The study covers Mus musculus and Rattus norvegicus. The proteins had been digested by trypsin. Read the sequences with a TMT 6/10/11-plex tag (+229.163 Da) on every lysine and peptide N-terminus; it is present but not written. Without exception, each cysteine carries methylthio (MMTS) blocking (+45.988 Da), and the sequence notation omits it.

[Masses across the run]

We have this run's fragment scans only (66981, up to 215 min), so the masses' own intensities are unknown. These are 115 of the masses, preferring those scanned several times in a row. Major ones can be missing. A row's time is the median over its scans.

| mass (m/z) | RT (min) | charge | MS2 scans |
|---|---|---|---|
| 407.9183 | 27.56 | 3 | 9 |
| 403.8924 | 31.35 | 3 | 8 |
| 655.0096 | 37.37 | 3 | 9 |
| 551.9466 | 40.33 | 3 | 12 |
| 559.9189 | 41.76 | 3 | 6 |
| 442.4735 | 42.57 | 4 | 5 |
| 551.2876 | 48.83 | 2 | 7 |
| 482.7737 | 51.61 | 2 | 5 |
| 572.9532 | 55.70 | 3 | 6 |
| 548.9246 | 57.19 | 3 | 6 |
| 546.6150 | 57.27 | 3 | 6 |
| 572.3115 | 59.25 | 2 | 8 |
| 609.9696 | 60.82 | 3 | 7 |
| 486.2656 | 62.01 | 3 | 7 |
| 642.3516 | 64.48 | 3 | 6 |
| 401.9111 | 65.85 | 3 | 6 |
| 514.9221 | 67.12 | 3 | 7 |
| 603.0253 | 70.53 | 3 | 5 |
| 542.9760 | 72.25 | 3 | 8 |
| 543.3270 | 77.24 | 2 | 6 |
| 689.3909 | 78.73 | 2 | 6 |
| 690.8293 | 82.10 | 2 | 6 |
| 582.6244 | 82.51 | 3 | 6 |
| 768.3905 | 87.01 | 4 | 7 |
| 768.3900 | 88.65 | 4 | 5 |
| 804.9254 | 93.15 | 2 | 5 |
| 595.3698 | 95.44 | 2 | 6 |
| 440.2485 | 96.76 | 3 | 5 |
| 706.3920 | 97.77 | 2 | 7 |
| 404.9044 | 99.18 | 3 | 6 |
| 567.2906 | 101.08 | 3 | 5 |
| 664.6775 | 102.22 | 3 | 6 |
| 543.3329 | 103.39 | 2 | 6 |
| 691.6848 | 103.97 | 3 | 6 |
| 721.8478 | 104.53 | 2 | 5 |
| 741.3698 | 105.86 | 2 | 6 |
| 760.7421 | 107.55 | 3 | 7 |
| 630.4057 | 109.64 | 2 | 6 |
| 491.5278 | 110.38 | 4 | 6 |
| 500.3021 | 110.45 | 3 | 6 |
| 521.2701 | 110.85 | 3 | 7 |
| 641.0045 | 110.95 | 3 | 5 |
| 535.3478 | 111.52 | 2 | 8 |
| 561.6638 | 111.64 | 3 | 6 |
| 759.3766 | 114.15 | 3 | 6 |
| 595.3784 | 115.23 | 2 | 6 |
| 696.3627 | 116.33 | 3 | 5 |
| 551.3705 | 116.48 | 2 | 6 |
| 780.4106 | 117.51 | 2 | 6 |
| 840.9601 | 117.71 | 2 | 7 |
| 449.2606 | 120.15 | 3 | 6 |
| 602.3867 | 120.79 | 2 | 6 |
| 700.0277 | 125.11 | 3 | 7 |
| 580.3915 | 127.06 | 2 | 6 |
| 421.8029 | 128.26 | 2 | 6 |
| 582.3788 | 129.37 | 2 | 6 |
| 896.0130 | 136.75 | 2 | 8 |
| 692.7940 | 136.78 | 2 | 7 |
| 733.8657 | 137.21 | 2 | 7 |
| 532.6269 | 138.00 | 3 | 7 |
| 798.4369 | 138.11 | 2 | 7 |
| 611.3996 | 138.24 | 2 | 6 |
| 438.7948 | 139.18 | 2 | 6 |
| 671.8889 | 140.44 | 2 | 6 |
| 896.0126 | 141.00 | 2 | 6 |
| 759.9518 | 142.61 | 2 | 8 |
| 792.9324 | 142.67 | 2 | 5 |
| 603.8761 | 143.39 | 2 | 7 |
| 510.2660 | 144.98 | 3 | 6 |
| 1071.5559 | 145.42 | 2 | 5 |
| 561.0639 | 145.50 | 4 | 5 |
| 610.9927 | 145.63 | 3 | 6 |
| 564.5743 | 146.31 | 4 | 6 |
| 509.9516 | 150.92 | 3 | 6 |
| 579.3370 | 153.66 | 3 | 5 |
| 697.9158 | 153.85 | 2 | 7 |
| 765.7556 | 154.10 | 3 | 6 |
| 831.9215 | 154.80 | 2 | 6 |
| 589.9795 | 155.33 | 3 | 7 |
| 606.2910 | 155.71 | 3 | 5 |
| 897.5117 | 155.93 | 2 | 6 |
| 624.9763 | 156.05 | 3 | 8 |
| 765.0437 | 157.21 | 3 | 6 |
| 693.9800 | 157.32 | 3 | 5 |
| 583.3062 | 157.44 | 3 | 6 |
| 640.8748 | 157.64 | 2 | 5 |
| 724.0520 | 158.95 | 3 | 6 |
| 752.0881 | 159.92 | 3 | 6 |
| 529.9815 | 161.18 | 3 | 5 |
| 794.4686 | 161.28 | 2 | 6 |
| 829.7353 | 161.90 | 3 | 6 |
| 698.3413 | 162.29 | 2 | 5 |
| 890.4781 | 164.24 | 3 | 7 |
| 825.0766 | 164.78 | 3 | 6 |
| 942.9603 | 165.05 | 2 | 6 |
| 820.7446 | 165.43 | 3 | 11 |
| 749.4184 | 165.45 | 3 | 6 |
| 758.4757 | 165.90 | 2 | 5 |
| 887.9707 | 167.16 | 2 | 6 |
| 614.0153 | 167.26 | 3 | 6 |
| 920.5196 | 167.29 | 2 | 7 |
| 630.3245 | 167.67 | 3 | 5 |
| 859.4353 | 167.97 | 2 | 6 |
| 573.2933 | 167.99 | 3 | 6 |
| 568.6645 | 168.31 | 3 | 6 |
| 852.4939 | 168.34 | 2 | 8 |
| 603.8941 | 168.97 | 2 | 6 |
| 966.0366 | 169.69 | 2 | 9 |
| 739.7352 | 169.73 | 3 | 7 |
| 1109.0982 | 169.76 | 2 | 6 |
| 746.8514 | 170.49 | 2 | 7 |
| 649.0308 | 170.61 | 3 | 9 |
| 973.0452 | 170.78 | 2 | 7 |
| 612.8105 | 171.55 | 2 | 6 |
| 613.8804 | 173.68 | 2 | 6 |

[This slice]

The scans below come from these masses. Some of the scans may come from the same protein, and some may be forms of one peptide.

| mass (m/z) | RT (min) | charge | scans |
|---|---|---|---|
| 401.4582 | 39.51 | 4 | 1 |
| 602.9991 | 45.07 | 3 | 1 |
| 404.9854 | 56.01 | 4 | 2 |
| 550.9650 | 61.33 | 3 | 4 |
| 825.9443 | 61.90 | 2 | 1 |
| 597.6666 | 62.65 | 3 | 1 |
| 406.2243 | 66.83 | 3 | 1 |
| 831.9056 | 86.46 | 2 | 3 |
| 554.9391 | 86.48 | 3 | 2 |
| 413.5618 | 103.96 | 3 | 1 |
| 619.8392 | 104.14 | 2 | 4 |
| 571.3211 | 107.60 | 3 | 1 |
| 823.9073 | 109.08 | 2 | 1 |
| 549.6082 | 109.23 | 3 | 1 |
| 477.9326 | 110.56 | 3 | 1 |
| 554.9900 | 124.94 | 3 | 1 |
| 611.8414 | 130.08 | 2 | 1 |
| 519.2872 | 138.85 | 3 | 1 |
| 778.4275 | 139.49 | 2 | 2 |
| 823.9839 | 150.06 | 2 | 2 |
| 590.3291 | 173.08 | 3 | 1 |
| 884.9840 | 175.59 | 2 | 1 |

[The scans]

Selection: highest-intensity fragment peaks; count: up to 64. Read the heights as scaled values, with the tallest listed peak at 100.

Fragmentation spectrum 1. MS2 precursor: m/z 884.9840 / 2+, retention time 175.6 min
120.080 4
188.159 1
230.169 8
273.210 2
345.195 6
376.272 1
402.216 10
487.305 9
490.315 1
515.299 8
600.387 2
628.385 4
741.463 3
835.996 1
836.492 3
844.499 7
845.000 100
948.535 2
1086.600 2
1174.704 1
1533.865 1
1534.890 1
Best match: DGIILCEFINK
Posterior probability: 0.99
Annotated peaks:
F immonium: 120.080
intact tag: 230.169
b_1: 345.195
y_1: 376.272
b_2: 402.216
a_3: 487.305
y_2: 490.315
b_3: 515.299
a_4: 600.387
b_4: 628.385
b_5: 741.463

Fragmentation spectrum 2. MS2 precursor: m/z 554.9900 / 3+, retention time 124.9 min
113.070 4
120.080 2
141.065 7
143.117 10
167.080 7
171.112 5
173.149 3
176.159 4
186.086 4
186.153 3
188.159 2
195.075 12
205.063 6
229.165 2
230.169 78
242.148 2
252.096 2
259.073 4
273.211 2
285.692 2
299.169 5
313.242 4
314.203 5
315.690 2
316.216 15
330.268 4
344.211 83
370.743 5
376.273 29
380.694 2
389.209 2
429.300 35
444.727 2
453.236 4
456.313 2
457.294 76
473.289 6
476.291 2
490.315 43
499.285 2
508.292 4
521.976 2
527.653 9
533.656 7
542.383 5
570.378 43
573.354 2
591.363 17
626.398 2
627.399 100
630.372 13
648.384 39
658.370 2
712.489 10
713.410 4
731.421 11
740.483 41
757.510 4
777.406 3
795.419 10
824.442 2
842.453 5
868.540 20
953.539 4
Best match: NIIGLQM[Oxidation]GTNK
Posterior probability: 0.99
Annotated peaks:
internal IG-28: 143.117
internal IG: 171.112
internal M[Oxidation]G: 205.063
intact tag: 230.169
internal LQ: 242.148
internal GLQ: 299.169
y_4-18^2+: 315.690
a_1: 316.216
b_1: 344.211
y_1: 376.273
y_5-18^2+: 389.209
a_2: 429.300
y_6-18^2+: 453.236
b_2: 457.294
y_2-17: 473.289
y_2: 490.315
p-64^3+: 533.656
a_3: 542.383
b_3: 570.378
y_3-18: 573.354
y_3: 591.363
b_4: 627.399
y_4-18: 630.372
y_4: 648.384
a_5: 712.489
y_5-64: 731.421
b_5: 740.483
y_5-18: 777.406
y_5: 795.419
b_6: 868.540

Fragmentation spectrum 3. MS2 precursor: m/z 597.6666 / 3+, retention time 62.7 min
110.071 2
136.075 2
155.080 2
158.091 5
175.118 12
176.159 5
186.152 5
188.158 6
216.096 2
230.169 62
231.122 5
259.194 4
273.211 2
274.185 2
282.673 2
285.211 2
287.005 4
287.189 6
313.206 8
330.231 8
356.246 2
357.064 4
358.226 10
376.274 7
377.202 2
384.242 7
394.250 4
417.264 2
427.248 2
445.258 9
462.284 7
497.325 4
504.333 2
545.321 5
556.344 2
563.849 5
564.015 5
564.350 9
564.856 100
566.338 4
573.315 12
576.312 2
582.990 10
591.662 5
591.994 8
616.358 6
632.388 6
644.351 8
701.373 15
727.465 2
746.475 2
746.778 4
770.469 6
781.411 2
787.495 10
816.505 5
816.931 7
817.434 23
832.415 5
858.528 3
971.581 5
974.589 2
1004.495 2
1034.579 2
Best match: GASQAGMTAPGTKR
Posterior probability: 0.99
Annotated peaks:
y_1-17: 158.091
y_1: 175.118
intact tag: 230.169
a_1: 259.194
b_1: 287.189
a_2: 330.231
b_2: 358.226
y_5^2+: 394.250
a_3: 417.264
b_3-18: 427.248
b_3: 445.258
a_4: 545.321
b_4: 573.315
p-18^3+: 591.662
p-17^3+: 591.994
a_5: 616.358
b_5: 644.351
b_6: 701.373
y_5-17: 770.469
y_5: 787.495
b_7: 832.415
y_6: 858.528
b_9: 1004.495

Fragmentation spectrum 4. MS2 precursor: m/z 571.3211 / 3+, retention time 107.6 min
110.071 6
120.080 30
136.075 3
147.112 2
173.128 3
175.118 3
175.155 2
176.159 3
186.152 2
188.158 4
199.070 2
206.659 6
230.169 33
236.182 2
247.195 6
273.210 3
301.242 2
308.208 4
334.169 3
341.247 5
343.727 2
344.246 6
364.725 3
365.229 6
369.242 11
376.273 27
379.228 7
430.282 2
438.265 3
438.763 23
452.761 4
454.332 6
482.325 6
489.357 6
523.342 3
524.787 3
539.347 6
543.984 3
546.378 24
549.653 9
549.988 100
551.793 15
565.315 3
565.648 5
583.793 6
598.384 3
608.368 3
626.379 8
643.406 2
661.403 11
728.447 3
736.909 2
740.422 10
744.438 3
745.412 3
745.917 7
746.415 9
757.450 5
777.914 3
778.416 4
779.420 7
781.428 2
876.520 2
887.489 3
Best match: RIGSNFM[Oxidation]DGLK
Posterior probability: 0.99
Annotated peaks:
F immonium: 120.080
intact tag: 230.169
y_1: 376.273
b_5^2+: 379.228
b_6^2+: 452.761
b_2-17: 482.325
y_2: 489.357
b_3-17: 539.347
y_3: 546.378
p-64^3+: 549.988
p-18^3+: 565.315
p-17^3+: 565.648
b_8^2+: 583.793
b_4-17: 626.379
b_4: 643.406
y_4: 661.403
b_5-17: 740.422
y_5-64: 744.438
b_5: 757.450
b_6-17: 887.489

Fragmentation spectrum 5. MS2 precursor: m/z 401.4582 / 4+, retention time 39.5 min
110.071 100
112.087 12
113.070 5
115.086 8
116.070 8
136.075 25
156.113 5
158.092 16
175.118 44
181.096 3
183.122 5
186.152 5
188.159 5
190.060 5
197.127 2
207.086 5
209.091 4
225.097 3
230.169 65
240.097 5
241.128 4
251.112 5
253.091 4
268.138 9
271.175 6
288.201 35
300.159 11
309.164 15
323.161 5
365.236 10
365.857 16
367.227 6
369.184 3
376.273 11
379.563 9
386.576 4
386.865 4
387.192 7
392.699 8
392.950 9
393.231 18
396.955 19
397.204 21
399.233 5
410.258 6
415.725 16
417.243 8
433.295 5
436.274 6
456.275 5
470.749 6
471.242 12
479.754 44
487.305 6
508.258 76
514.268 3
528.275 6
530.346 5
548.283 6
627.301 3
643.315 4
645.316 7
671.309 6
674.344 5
Best match: YDHQREQELR
Posterior probability: 0.99
Annotated peaks:
H immonium: 110.071
R-17 immonium: 112.087
Y immonium: 136.075
y_1-17: 158.092
y_1: 175.118
internal DH-28: 225.097
intact tag: 230.169
internal DH: 253.091
y_2-17: 271.175
y_2: 288.201
b_3^2+: 323.161
a_1: 365.236
y_8^3+: 365.857
b_4^2+: 387.192
b_1: 393.231
p-18^4+: 396.955
p-17^4+: 397.204
y_3-18: 399.233
y_6^2+: 415.725
y_3: 417.243
y_7-18^2+: 470.749
y_7-17^2+: 471.242
y_7^2+: 479.754
b_2: 508.258
y_4-17: 528.275
y_8^2+: 548.283
b_3-18: 627.301
b_3: 645.316
y_5: 674.344

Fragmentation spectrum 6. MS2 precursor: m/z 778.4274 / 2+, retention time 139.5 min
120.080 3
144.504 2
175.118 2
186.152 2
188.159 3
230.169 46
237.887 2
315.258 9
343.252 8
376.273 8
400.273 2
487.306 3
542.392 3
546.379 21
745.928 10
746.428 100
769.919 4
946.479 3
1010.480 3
Compared with scan 4, this peptide measures about 156.10 Da lighter. The peaks in common include scan 4's y_1 and y_3. Shifted by that mass: that scan's b_4 to 487.306 (b_3 here).
Best match: IGSNFM[Oxidation]DGLK
Posterior probability: 0.99
Annotated peaks:
F immonium: 120.080
intact tag: 230.169
a_1: 315.258
b_1: 343.252
y_1: 376.273
b_2: 400.273
b_3: 487.306
y_3: 546.379
p-64^2+: 746.428
p-17^2+: 769.919
b_7-64: 946.479
b_7: 1010.480

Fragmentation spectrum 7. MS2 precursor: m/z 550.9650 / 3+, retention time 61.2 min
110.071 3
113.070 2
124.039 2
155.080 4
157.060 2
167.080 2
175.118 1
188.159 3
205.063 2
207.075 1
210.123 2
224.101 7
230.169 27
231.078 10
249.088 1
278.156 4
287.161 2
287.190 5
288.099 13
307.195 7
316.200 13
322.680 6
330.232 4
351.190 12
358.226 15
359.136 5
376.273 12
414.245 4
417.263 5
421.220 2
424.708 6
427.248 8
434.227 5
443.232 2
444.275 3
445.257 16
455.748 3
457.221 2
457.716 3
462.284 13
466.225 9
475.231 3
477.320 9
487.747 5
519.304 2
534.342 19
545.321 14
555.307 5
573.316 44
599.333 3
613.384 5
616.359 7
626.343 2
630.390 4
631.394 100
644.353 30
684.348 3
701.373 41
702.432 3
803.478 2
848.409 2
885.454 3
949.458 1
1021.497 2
Relative to scan 3, this peptide measures about 140.10 Da lighter. Recurring here: scan 3's b_1, b_2, b_3, b_4, b_5 and b_6.
Best match: GASQAGM[Oxidation]TAPGTK
Posterior probability: 0.99
Annotated peaks:
internal PG: 155.080
internal GM[Oxidation]: 205.063
intact tag: 230.169
internal M[Oxidation]T-18: 231.078
internal M[Oxidation]T: 249.088
b_1: 287.190
y_4-18^2+: 307.195
y_4^2+: 316.200
a_2: 330.232
b_2: 358.226
y_1: 376.273
a_3: 417.263
b_3-18: 427.248
b_3: 445.257
y_2: 477.320
y_3: 534.342
a_4: 545.321
b_4-18: 555.307
b_4: 573.316
y_4-18: 613.384
a_5: 616.359
b_5-18: 626.343
y_4: 631.394
b_5: 644.353
b_6-17: 684.348
b_6: 701.373
y_5: 702.432
y_6: 803.478
b_7: 848.409
b_8-64: 885.454
b_8: 949.458

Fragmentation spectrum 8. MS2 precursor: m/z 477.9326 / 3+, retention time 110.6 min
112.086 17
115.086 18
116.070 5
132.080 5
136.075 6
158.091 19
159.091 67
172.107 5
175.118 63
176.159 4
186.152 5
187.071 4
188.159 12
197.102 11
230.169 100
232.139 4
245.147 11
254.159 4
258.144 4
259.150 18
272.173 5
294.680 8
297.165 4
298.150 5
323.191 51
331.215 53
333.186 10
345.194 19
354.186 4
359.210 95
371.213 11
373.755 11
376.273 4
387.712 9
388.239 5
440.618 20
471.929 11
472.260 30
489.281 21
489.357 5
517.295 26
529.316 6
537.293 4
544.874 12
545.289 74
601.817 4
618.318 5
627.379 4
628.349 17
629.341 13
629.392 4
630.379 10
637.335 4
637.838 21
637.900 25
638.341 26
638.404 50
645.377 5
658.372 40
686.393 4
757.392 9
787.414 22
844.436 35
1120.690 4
Best match: EWIEGVTGRR
Posterior probability: 0.99
Annotated peaks:
R-17 immonium: 112.086
y_1-17: 158.091
W immonium: 159.091
y_1: 175.118
internal EG: 187.071
intact tag: 230.169
y_4^2+: 245.147
internal GVT: 258.144
y_5^2+: 294.680
y_6^2+: 323.191
y_2: 331.215
b_1: 359.210
y_3-17: 371.213
y_7^2+: 387.712
y_3: 388.239
p-18^3+: 471.929
p-17^3+: 472.260
y_4: 489.281
a_2: 517.295
y_9^2+: 537.293
b_2: 545.289
y_6-17: 628.349
b_9^2+: 629.341
a_3: 630.379
y_6: 645.377
b_3: 658.372
y_7-17: 757.392
b_4: 787.414
b_5: 844.436

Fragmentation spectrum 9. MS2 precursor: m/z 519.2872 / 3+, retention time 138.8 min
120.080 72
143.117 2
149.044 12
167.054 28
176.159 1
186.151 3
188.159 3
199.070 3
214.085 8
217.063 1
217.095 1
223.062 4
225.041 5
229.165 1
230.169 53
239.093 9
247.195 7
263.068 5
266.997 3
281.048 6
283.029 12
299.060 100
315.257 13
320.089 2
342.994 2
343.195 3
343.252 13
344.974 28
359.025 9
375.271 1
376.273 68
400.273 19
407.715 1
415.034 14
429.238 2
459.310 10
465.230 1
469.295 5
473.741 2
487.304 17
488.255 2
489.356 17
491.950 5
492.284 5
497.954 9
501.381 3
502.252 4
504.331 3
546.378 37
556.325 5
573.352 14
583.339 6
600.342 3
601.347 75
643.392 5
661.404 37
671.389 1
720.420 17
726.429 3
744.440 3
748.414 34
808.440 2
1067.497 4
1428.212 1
The same neutral mass as scan 6, at another charge. Recurring here: that scan's b_1, b_2, b_3, y_1 and y_3.
Best match: IGSNFM[Oxidation]DGLK
Posterior probability: 0.99
Annotated peaks:
F immonium: 120.080
intact tag: 230.169
internal M[Oxidation]D: 263.068
a_1: 315.257
internal M[Oxidation]DG: 320.089
b_1: 343.252
y_1: 376.273
b_2: 400.273
a_3: 459.310
b_3-18: 469.295
b_3: 487.304
y_2: 489.356
p-64^3+: 497.954
y_3: 546.378
a_4: 573.352
b_4-18: 583.339
b_4: 601.347
y_4-18: 643.392
y_4: 661.404
a_5: 720.420
y_5-64: 744.440
b_5: 748.414
y_5: 808.440
b_8: 1067.497

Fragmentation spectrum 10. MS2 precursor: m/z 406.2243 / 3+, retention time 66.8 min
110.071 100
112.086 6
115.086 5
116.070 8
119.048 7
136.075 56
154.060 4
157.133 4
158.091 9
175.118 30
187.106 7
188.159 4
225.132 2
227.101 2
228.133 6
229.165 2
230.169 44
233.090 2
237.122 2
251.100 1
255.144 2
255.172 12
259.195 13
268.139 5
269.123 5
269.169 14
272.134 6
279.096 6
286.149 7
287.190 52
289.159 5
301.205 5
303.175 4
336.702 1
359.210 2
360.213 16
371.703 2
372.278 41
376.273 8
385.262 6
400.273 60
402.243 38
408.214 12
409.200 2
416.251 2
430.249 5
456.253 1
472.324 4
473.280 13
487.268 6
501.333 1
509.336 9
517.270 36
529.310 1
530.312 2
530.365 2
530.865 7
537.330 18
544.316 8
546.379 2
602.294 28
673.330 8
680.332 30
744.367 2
Best match: GLHYDVQR
Posterior probability: 0.99
Annotated peaks:
H immonium: 110.071
R-17 immonium: 112.086
Y immonium: 136.075
y_1-17: 158.091
y_1: 175.118
internal VQ: 228.133
intact tag: 230.169
internal YD-28: 251.100
a_1: 259.195
b_3^2+: 269.169
internal YD: 279.096
y_2-17: 286.149
b_1: 287.190
y_2: 303.175
a_2: 372.278
b_2: 400.273
y_3: 402.243
b_5^2+: 408.214
y_6^2+: 409.200
a_3: 509.336
y_4: 517.270
b_3: 537.330
y_5: 680.332
Likely co-fragmented peptide: AEGDAAALNR (3+), giving y_2 289.159, b_2 430.249, y_4 473.280, b_3 487.268, y_5 544.316, b_4 602.294, b_5 673.330, b_6 744.367

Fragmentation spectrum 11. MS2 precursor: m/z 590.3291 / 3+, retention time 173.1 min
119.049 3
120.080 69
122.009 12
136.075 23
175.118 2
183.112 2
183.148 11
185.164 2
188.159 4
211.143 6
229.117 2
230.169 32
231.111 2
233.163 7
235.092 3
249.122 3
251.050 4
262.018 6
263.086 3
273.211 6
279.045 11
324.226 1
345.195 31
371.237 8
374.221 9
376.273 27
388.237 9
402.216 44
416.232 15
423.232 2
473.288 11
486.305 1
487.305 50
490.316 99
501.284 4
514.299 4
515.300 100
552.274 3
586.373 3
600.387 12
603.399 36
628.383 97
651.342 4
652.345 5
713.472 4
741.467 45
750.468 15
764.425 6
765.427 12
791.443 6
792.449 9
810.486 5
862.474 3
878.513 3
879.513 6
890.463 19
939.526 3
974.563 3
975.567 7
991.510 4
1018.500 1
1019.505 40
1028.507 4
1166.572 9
The same neutral mass as scan 1, in a different charge state, but 3 min earlier. The peaks in common include scan 1's b_1, b_2, b_3, b_4, b_5, y_1 and y_2.
Best match: DGIILCEFINK
Posterior probability: 0.99
Annotated peaks:
F immonium: 120.080
intact tag: 230.169
internal LC-28: 235.092
internal CE-28: 251.050
internal LC: 263.086
internal CE: 279.045
b_1: 345.195
a_2: 374.221
y_1: 376.273
b_2: 402.216
y_2-17: 473.288
a_3: 487.305
y_2: 490.316
b_3: 515.300
y_3-17: 586.373
a_4: 600.387
y_3: 603.399
b_4: 628.383
a_5: 713.472
b_5: 741.467
y_4: 750.468
y_5-17: 862.474
y_5: 879.513
b_6: 890.463
a_7: 991.510
b_7: 1019.505
y_6: 1028.507
b_8: 1166.572
Likely co-fragmented peptide: DAVIYPILVEFTR (3+), giving y_1 175.118, b_2 416.232, y_3 423.232, y_4 552.274, y_5 651.342, y_6 764.425, b_5 791.443, y_8 974.563

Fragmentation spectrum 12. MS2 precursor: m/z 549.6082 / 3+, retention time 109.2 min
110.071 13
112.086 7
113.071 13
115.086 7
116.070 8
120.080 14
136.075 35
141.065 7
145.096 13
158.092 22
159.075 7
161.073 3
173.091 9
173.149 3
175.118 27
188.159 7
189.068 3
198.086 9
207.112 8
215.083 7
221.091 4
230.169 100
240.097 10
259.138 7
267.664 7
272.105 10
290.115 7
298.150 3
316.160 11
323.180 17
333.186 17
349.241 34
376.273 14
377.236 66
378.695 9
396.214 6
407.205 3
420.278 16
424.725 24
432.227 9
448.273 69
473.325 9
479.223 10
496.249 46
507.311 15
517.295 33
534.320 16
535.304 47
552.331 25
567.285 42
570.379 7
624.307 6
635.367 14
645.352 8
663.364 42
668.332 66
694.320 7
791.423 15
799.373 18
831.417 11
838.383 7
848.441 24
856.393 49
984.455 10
Best match: FASQQGMTAYGTR
Posterior probability: 0.99
Annotated peaks:
R-17 immonium: 112.086
F immonium: 120.080
Y immonium: 136.075
internal AS-18: 141.065
internal TA-28: 145.096
y_1-17: 158.092
internal AS: 159.075
internal GM-28: 161.073
internal TA: 173.091
y_1: 175.118
internal GM: 189.068
internal YG: 221.091
intact tag: 230.169
y_2-17: 259.138
internal GMT-18: 272.105
internal GMT: 290.115
y_3-17: 316.160
y_3: 333.186
a_1: 349.241
b_1: 377.236
a_2: 420.278
b_2: 448.273
y_4-17: 479.223
y_4: 496.249
a_3: 507.311
b_3-18: 517.295
b_3: 535.304
y_5: 567.285
a_4: 635.367
b_4-18: 645.352
b_4: 663.364
y_6: 668.332
b_5: 791.423
y_7: 799.373
b_6-17: 831.417
y_8-18: 838.383
b_6: 848.441
y_8: 856.393
y_9: 984.455

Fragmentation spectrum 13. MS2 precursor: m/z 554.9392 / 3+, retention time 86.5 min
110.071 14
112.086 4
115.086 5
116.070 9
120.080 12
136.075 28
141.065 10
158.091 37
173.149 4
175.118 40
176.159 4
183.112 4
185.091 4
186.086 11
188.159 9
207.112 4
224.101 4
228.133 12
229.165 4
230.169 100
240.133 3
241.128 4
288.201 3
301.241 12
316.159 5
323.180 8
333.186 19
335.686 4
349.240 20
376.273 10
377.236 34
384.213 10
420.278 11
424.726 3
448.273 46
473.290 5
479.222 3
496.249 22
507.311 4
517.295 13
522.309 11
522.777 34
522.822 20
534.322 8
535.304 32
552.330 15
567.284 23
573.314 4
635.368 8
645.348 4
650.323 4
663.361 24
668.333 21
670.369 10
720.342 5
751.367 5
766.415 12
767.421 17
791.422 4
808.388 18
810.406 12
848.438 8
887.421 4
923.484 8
Relative to scan 12, this peptide measures about 15.99 Da heavier. Shared peaks include that scan's b_4, b_5, b_6, y_1, y_3, y_4, y_5 and y_6.
Best match: FASQQGM[Oxidation]TAYGTR
Posterior probability: 0.99
Annotated peaks:
R-17 immonium: 112.086
F immonium: 120.080
Y immonium: 136.075
y_1-17: 158.091
y_1: 175.118
internal QG: 186.086
intact tag: 230.169
y_3-17: 316.159
y_3: 333.186
a_1: 349.240
b_1: 377.236
a_2: 420.278
b_2: 448.273
y_4-17: 479.222
y_4: 496.249
a_3: 507.311
b_3-18: 517.295
b_3: 535.304
y_5: 567.284
a_4: 635.368
b_4-18: 645.348
y_6-18: 650.323
b_4: 663.361
y_6: 668.333
y_7-64: 751.367
b_5: 791.422
y_8-64: 808.388
b_6: 848.438

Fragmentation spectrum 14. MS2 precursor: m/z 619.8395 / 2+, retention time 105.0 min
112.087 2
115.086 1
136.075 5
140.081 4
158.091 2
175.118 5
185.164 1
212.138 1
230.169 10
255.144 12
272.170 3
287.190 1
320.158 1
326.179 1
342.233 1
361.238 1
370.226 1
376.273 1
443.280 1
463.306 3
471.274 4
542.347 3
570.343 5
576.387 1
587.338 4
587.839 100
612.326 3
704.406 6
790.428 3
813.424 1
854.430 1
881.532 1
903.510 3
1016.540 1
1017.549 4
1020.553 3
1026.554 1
Best match: GM[Oxidation]TVYGLPR
Posterior probability: 0.99
Annotated peaks:
R-17 immonium: 112.087
Y immonium: 136.075
y_1-17: 158.091
y_1: 175.118
intact tag: 230.169
y_2-17: 255.144
y_2: 272.170
b_1: 287.190
b_2-64: 370.226
b_3-64: 471.274
b_4-64: 570.343
p-64^2+: 587.839
y_6: 704.406
b_6-64: 790.428
b_6: 854.430
b_7-64: 903.510

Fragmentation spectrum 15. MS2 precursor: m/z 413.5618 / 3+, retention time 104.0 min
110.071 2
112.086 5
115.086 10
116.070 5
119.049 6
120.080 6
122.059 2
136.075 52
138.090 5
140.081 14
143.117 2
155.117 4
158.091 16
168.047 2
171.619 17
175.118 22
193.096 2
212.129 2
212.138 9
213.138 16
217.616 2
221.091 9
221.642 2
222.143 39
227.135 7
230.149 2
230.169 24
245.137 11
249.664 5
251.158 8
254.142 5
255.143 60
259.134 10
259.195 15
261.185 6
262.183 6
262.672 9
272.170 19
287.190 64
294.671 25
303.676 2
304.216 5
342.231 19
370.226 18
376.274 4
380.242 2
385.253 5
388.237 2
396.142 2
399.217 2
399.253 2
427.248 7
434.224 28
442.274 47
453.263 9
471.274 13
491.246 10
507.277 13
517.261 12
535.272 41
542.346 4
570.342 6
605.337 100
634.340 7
The same neutral mass as scan 14, in a different charge state. The peaks in common include that scan's b_1, y_1 and y_2.
Best match: GM[Oxidation]TVYGLPR
Posterior probability: 0.99
Annotated peaks:
R-17 immonium: 112.086
Y immonium: 136.075
y_1-17: 158.091
y_1: 175.118
internal YG-28: 193.096
internal YG: 221.091
y_4^2+: 221.642
intact tag: 230.169
y_2-17: 255.143
a_1: 259.195
y_2: 272.170
b_1: 287.190
b_2-64: 370.226
y_3: 385.253
b_2: 434.224
y_4: 442.274
b_3-64: 471.274
a_3: 507.277
b_3-18: 517.261
b_3: 535.272
b_4-64: 570.342
y_5: 605.337
b_4: 634.340

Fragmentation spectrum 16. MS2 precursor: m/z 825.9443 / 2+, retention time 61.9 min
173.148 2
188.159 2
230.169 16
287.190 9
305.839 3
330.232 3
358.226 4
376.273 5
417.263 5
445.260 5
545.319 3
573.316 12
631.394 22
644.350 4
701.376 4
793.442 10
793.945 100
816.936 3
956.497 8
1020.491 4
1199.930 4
Same neutral mass as scan 7, at another charge. The peaks in common include that scan's b_1, b_2, b_3, b_4, b_5, b_6, y_1 and y_4.
Best match: GASQAGM[Oxidation]TAPGTK
Posterior probability: 0.99
Annotated peaks:
intact tag: 230.169
b_1: 287.190
a_2: 330.232
b_2: 358.226
y_1: 376.273
a_3: 417.263
b_3: 445.260
a_4: 545.319
b_4: 573.316
y_4: 631.394
b_5: 644.350
b_6: 701.376
p-64^2+: 793.945
p-18^2+: 816.936
b_9-64: 956.497
b_9: 1020.491

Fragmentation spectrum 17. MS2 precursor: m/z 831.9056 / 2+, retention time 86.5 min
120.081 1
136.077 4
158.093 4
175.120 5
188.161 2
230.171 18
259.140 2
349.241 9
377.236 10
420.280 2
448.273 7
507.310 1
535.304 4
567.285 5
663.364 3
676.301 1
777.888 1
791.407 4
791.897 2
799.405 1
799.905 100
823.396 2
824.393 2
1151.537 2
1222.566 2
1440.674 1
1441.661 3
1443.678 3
Same neutral mass as scan 13, at another charge and at about the same time. Shared peaks include that scan's b_1, b_2, b_3, b_4, y_1 and y_5.
Best match: FASQQGM[Oxidation]TAYGTR
Posterior probability: 0.99
Annotated peaks:
F immonium: 120.081
Y immonium: 136.077
y_1-17: 158.093
y_1: 175.120
intact tag: 230.171
y_2-17: 259.140
a_1: 349.241
b_1: 377.236
a_2: 420.280
b_2: 448.273
a_3: 507.310
b_3: 535.304
y_5: 567.285
b_4: 663.364
p-64^2+: 799.905
p-17^2+: 823.396
y_11-64: 1151.537
y_12-64: 1222.566

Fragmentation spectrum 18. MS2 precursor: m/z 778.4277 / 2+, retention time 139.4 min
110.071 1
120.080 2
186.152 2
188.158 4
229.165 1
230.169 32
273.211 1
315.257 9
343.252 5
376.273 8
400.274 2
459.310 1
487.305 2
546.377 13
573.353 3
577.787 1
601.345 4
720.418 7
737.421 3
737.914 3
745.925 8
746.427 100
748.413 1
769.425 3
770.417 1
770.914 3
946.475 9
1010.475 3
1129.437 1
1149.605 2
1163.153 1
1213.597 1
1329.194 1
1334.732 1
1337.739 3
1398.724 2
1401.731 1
The same precursor as scan 6 and at about the same time. The peaks in common include scan 6's b_1, b_2, b_3, b_7, y_1 and y_3.
Best match: IGSNFM[Oxidation]DGLK
Posterior probability: 0.99
Annotated peaks:
F immonium: 120.080
intact tag: 230.169
a_1: 315.257
b_1: 343.252
y_1: 376.273
b_2: 400.274
a_3: 459.310
b_3: 487.305
y_3: 546.377
a_4: 573.353
b_4: 601.345
a_5: 720.418
p-64^2+: 746.427
b_5: 748.413
p-18^2+: 769.425
b_7-64: 946.475
b_7: 1010.475
y_9-64: 1149.605
y_9: 1213.597

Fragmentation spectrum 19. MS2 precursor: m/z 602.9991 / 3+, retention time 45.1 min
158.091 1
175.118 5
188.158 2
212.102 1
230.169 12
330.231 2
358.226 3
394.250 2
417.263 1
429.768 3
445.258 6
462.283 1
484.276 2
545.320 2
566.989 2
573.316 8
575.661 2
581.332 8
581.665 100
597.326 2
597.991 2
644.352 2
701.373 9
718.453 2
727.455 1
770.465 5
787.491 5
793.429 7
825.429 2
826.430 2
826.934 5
Relative to scan 3, the neutral mass is about 16.00 Da heavier. Recurring here: scan 3's b_2, b_3, b_4, b_5, b_6, y_1, y_5 and y_5^2+.
Best match: GASQAGM[Oxidation]TAPGTKR
Posterior probability: 0.99
Annotated peaks:
y_1-17: 158.091
y_1: 175.118
intact tag: 230.169
a_2: 330.231
b_2: 358.226
y_5^2+: 394.250
a_3: 417.263
y_6^2+: 429.768
b_3: 445.258
a_4: 545.320
b_4: 573.316
p-64^3+: 581.665
p-17^3+: 597.326
b_5: 644.352
b_6: 701.373
y_5-17: 770.465
y_5: 787.491

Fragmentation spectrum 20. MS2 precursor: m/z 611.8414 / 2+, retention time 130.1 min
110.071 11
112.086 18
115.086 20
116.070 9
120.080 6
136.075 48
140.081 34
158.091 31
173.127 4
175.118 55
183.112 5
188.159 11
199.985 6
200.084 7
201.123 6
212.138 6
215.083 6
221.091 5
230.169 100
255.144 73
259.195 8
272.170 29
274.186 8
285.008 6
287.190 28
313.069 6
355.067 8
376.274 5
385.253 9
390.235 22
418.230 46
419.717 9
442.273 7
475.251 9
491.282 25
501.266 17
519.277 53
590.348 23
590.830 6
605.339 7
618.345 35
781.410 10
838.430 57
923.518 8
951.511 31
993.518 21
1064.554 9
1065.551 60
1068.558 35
Compared with scan 15, the neutral mass is about 16.00 Da lighter. Recurring here: scan 15's b_1, y_1, y_2, y_3, y_4 and y_5. Shifted by that mass: scan 15's b_2 to 418.230, b_3 to 519.277, b_4 to 618.345.
Best match: GMTVYGLPR
Posterior probability: 0.99
Annotated peaks:
R-17 immonium: 112.086
Y immonium: 136.075
y_1-17: 158.091
internal TV-28: 173.127
y_1: 175.118
internal TV-18: 183.112
internal TV: 201.123
internal YG: 221.091
intact tag: 230.169
y_2-17: 255.144
a_1: 259.195
y_2: 272.170
b_1: 287.190
y_3: 385.253
a_2: 390.235
b_2: 418.230
y_4: 442.273
a_3: 491.282
b_3-18: 501.266
b_3: 519.277
a_4: 590.348
y_5: 605.339
b_4: 618.345
b_5: 781.410
b_6: 838.430
a_7: 923.518
b_7: 951.511

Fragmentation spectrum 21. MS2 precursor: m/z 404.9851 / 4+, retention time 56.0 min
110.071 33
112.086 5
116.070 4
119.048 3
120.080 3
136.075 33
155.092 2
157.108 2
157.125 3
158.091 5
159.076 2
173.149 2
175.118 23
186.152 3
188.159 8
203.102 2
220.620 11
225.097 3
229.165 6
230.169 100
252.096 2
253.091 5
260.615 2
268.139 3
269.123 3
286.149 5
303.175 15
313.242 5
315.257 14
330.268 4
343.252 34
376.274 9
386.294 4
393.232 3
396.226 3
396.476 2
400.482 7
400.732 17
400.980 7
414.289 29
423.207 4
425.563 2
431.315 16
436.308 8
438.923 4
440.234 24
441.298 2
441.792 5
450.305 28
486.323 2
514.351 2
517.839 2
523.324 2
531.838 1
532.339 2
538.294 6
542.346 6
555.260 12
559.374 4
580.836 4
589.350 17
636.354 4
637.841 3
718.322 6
Best match: LAQKYDHQR
Posterior probability: 0.99
Annotated peaks:
H immonium: 110.071
R-17 immonium: 112.086
Y immonium: 136.075
y_1-18: 157.108
y_1-17: 158.091
y_1: 175.118
y_3^2+: 220.620
internal DH-28: 225.097
intact tag: 230.169
internal DH: 253.091
y_2-17: 286.149
y_2: 303.175
a_1: 315.257
b_1: 343.252
a_2: 386.294
p-18^4+: 400.482
p-17^4+: 400.732
p-17^4+ 13C: 400.980
b_2: 414.289
y_3-17: 423.207
y_8^3+: 425.563
b_7^3+: 438.923
y_3: 440.234
b_4-18^2+: 441.298
b_4-17^2+: 441.792
b_4^2+: 450.305
internal QK: 486.323
a_3: 514.351
b_5-17^2+: 523.324
b_5^2+: 531.838
b_5^2+ 13C: 532.339
y_6^2+: 538.294
b_3: 542.346
y_4: 555.260
b_6-17^2+: 580.836
b_6^2+: 589.350
internal KYD: 636.354
y_8^2+: 637.841
y_5: 718.322

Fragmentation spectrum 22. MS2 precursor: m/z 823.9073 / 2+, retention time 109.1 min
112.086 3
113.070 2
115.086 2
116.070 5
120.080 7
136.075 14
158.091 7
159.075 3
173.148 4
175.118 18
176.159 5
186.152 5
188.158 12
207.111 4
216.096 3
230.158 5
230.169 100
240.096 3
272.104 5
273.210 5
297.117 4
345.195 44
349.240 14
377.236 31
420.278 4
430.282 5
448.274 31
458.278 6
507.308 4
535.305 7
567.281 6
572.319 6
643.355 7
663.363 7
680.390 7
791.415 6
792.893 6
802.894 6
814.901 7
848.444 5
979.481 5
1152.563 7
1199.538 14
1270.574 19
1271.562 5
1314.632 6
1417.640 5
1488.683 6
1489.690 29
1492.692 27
Same neutral mass as scan 12, at another charge and at about the same time. Recurring here: scan 12's b_1, b_2, b_3, b_4, b_5, b_6, y_1 and y_5.
Best match: FASQQGMTAYGTR
Posterior probability: 0.99
Annotated peaks:
R-17 immonium: 112.086
F immonium: 120.080
Y immonium: 136.075
y_1-17: 158.091
y_1: 175.118
intact tag: 230.169
a_1: 349.240
b_1: 377.236
a_2: 420.278
b_2: 448.274
a_3: 507.308
b_3: 535.305
y_5: 567.281
b_4: 663.363
b_5: 791.415
p-18^2+: 814.901
b_6: 848.444
b_7: 979.481
y_11: 1199.538
y_12: 1270.574
b_10: 1314.632

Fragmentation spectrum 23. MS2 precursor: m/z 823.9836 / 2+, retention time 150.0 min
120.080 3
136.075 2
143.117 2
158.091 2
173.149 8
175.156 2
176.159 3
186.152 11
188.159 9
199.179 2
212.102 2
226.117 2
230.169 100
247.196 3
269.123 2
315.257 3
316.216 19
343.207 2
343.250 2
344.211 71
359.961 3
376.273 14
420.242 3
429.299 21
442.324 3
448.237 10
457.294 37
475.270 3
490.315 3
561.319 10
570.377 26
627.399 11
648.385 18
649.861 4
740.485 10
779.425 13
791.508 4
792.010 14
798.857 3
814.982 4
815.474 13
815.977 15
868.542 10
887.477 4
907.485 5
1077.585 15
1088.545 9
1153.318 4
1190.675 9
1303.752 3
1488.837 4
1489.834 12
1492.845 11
Against scan 2, the neutral mass is about 16.00 Da lighter. Shared peaks include that scan's b_2, b_3, b_4, b_5, b_6, y_1, y_2 and y_4. Shifted by that mass: that scan's y_5 to 779.425.
Best match: NIIGLQMGTNK
Posterior probability: 0.99
Annotated peaks:
intact tag: 230.169
a_1: 316.216
b_1: 344.211
y_1: 376.273
a_2: 429.299
b_2: 457.294
y_2: 490.315
b_3: 570.377
b_4: 627.399
y_4: 648.385
b_5: 740.485
y_5: 779.425
p-18^2+: 814.982
p-17^2+: 815.474
p-17^2+ 13C: 815.977
b_6: 868.542
y_6: 907.485
y_8: 1077.585
y_9: 1190.675
y_10: 1303.752

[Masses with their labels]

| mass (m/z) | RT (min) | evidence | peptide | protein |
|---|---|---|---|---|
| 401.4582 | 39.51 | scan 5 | YDHQREQELR | Cnn1 |
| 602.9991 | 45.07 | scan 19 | GASQAGM[Oxidation]TAPGTKR | Cnn1 |
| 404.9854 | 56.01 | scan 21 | LAQKYDHQR | Cnn1 |
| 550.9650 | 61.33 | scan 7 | GASQAGM[Oxidation]TAPGTK | Cnn1 |
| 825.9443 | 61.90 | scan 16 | GASQAGM[Oxidation]TAPGTK | Cnn1 |
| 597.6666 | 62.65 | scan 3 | GASQAGMTAPGTKR | Cnn1 |
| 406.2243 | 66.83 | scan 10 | GLHYDVQR | Nt5dc3 |
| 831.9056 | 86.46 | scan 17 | FASQQGM[Oxidation]TAYGTR | Cnn1 |
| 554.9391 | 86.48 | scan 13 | FASQQGM[Oxidation]TAYGTR | Cnn1 |
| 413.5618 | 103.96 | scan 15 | GM[Oxidation]TVYGLPR | Cnn1 |
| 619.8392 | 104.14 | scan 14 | GM[Oxidation]TVYGLPR | Cnn1 |
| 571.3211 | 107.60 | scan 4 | RIGSNFM[Oxidation]DGLK | Cnn1 |
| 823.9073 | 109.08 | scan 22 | FASQQGMTAYGTR | Cnn1 |
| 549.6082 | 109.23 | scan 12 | FASQQGMTAYGTR | Cnn1 |
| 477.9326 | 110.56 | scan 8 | EWIEGVTGRR | Cnn1 |
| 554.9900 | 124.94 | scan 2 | NIIGLQM[Oxidation]GTNK | Cnn1 |
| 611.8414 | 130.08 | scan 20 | GMTVYGLPR | Cnn1 |
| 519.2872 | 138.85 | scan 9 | IGSNFM[Oxidation]DGLK | Cnn1 |
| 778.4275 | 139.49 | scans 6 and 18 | IGSNFM[Oxidation]DGLK | Cnn1 |
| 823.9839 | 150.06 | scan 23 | NIIGLQMGTNK | Cnn1 |
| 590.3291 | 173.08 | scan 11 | DGIILCEFINK | Cnn1 |
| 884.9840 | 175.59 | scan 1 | DGIILCEFINK | Cnn1 |

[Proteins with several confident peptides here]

- Scans 1, 2, 3, 4, 5, 6, 7, 8, 9, 11, 12, 13, 14, 15, 16, 17, 18, 19, 20, 21, 22 and 23: 11 peptides of Calponin-1 (Cnn1, Q08290, Rattus norvegicus). These scans cover residues 22-66, 162-185, 213-226 and 257-265 of its 297 residues.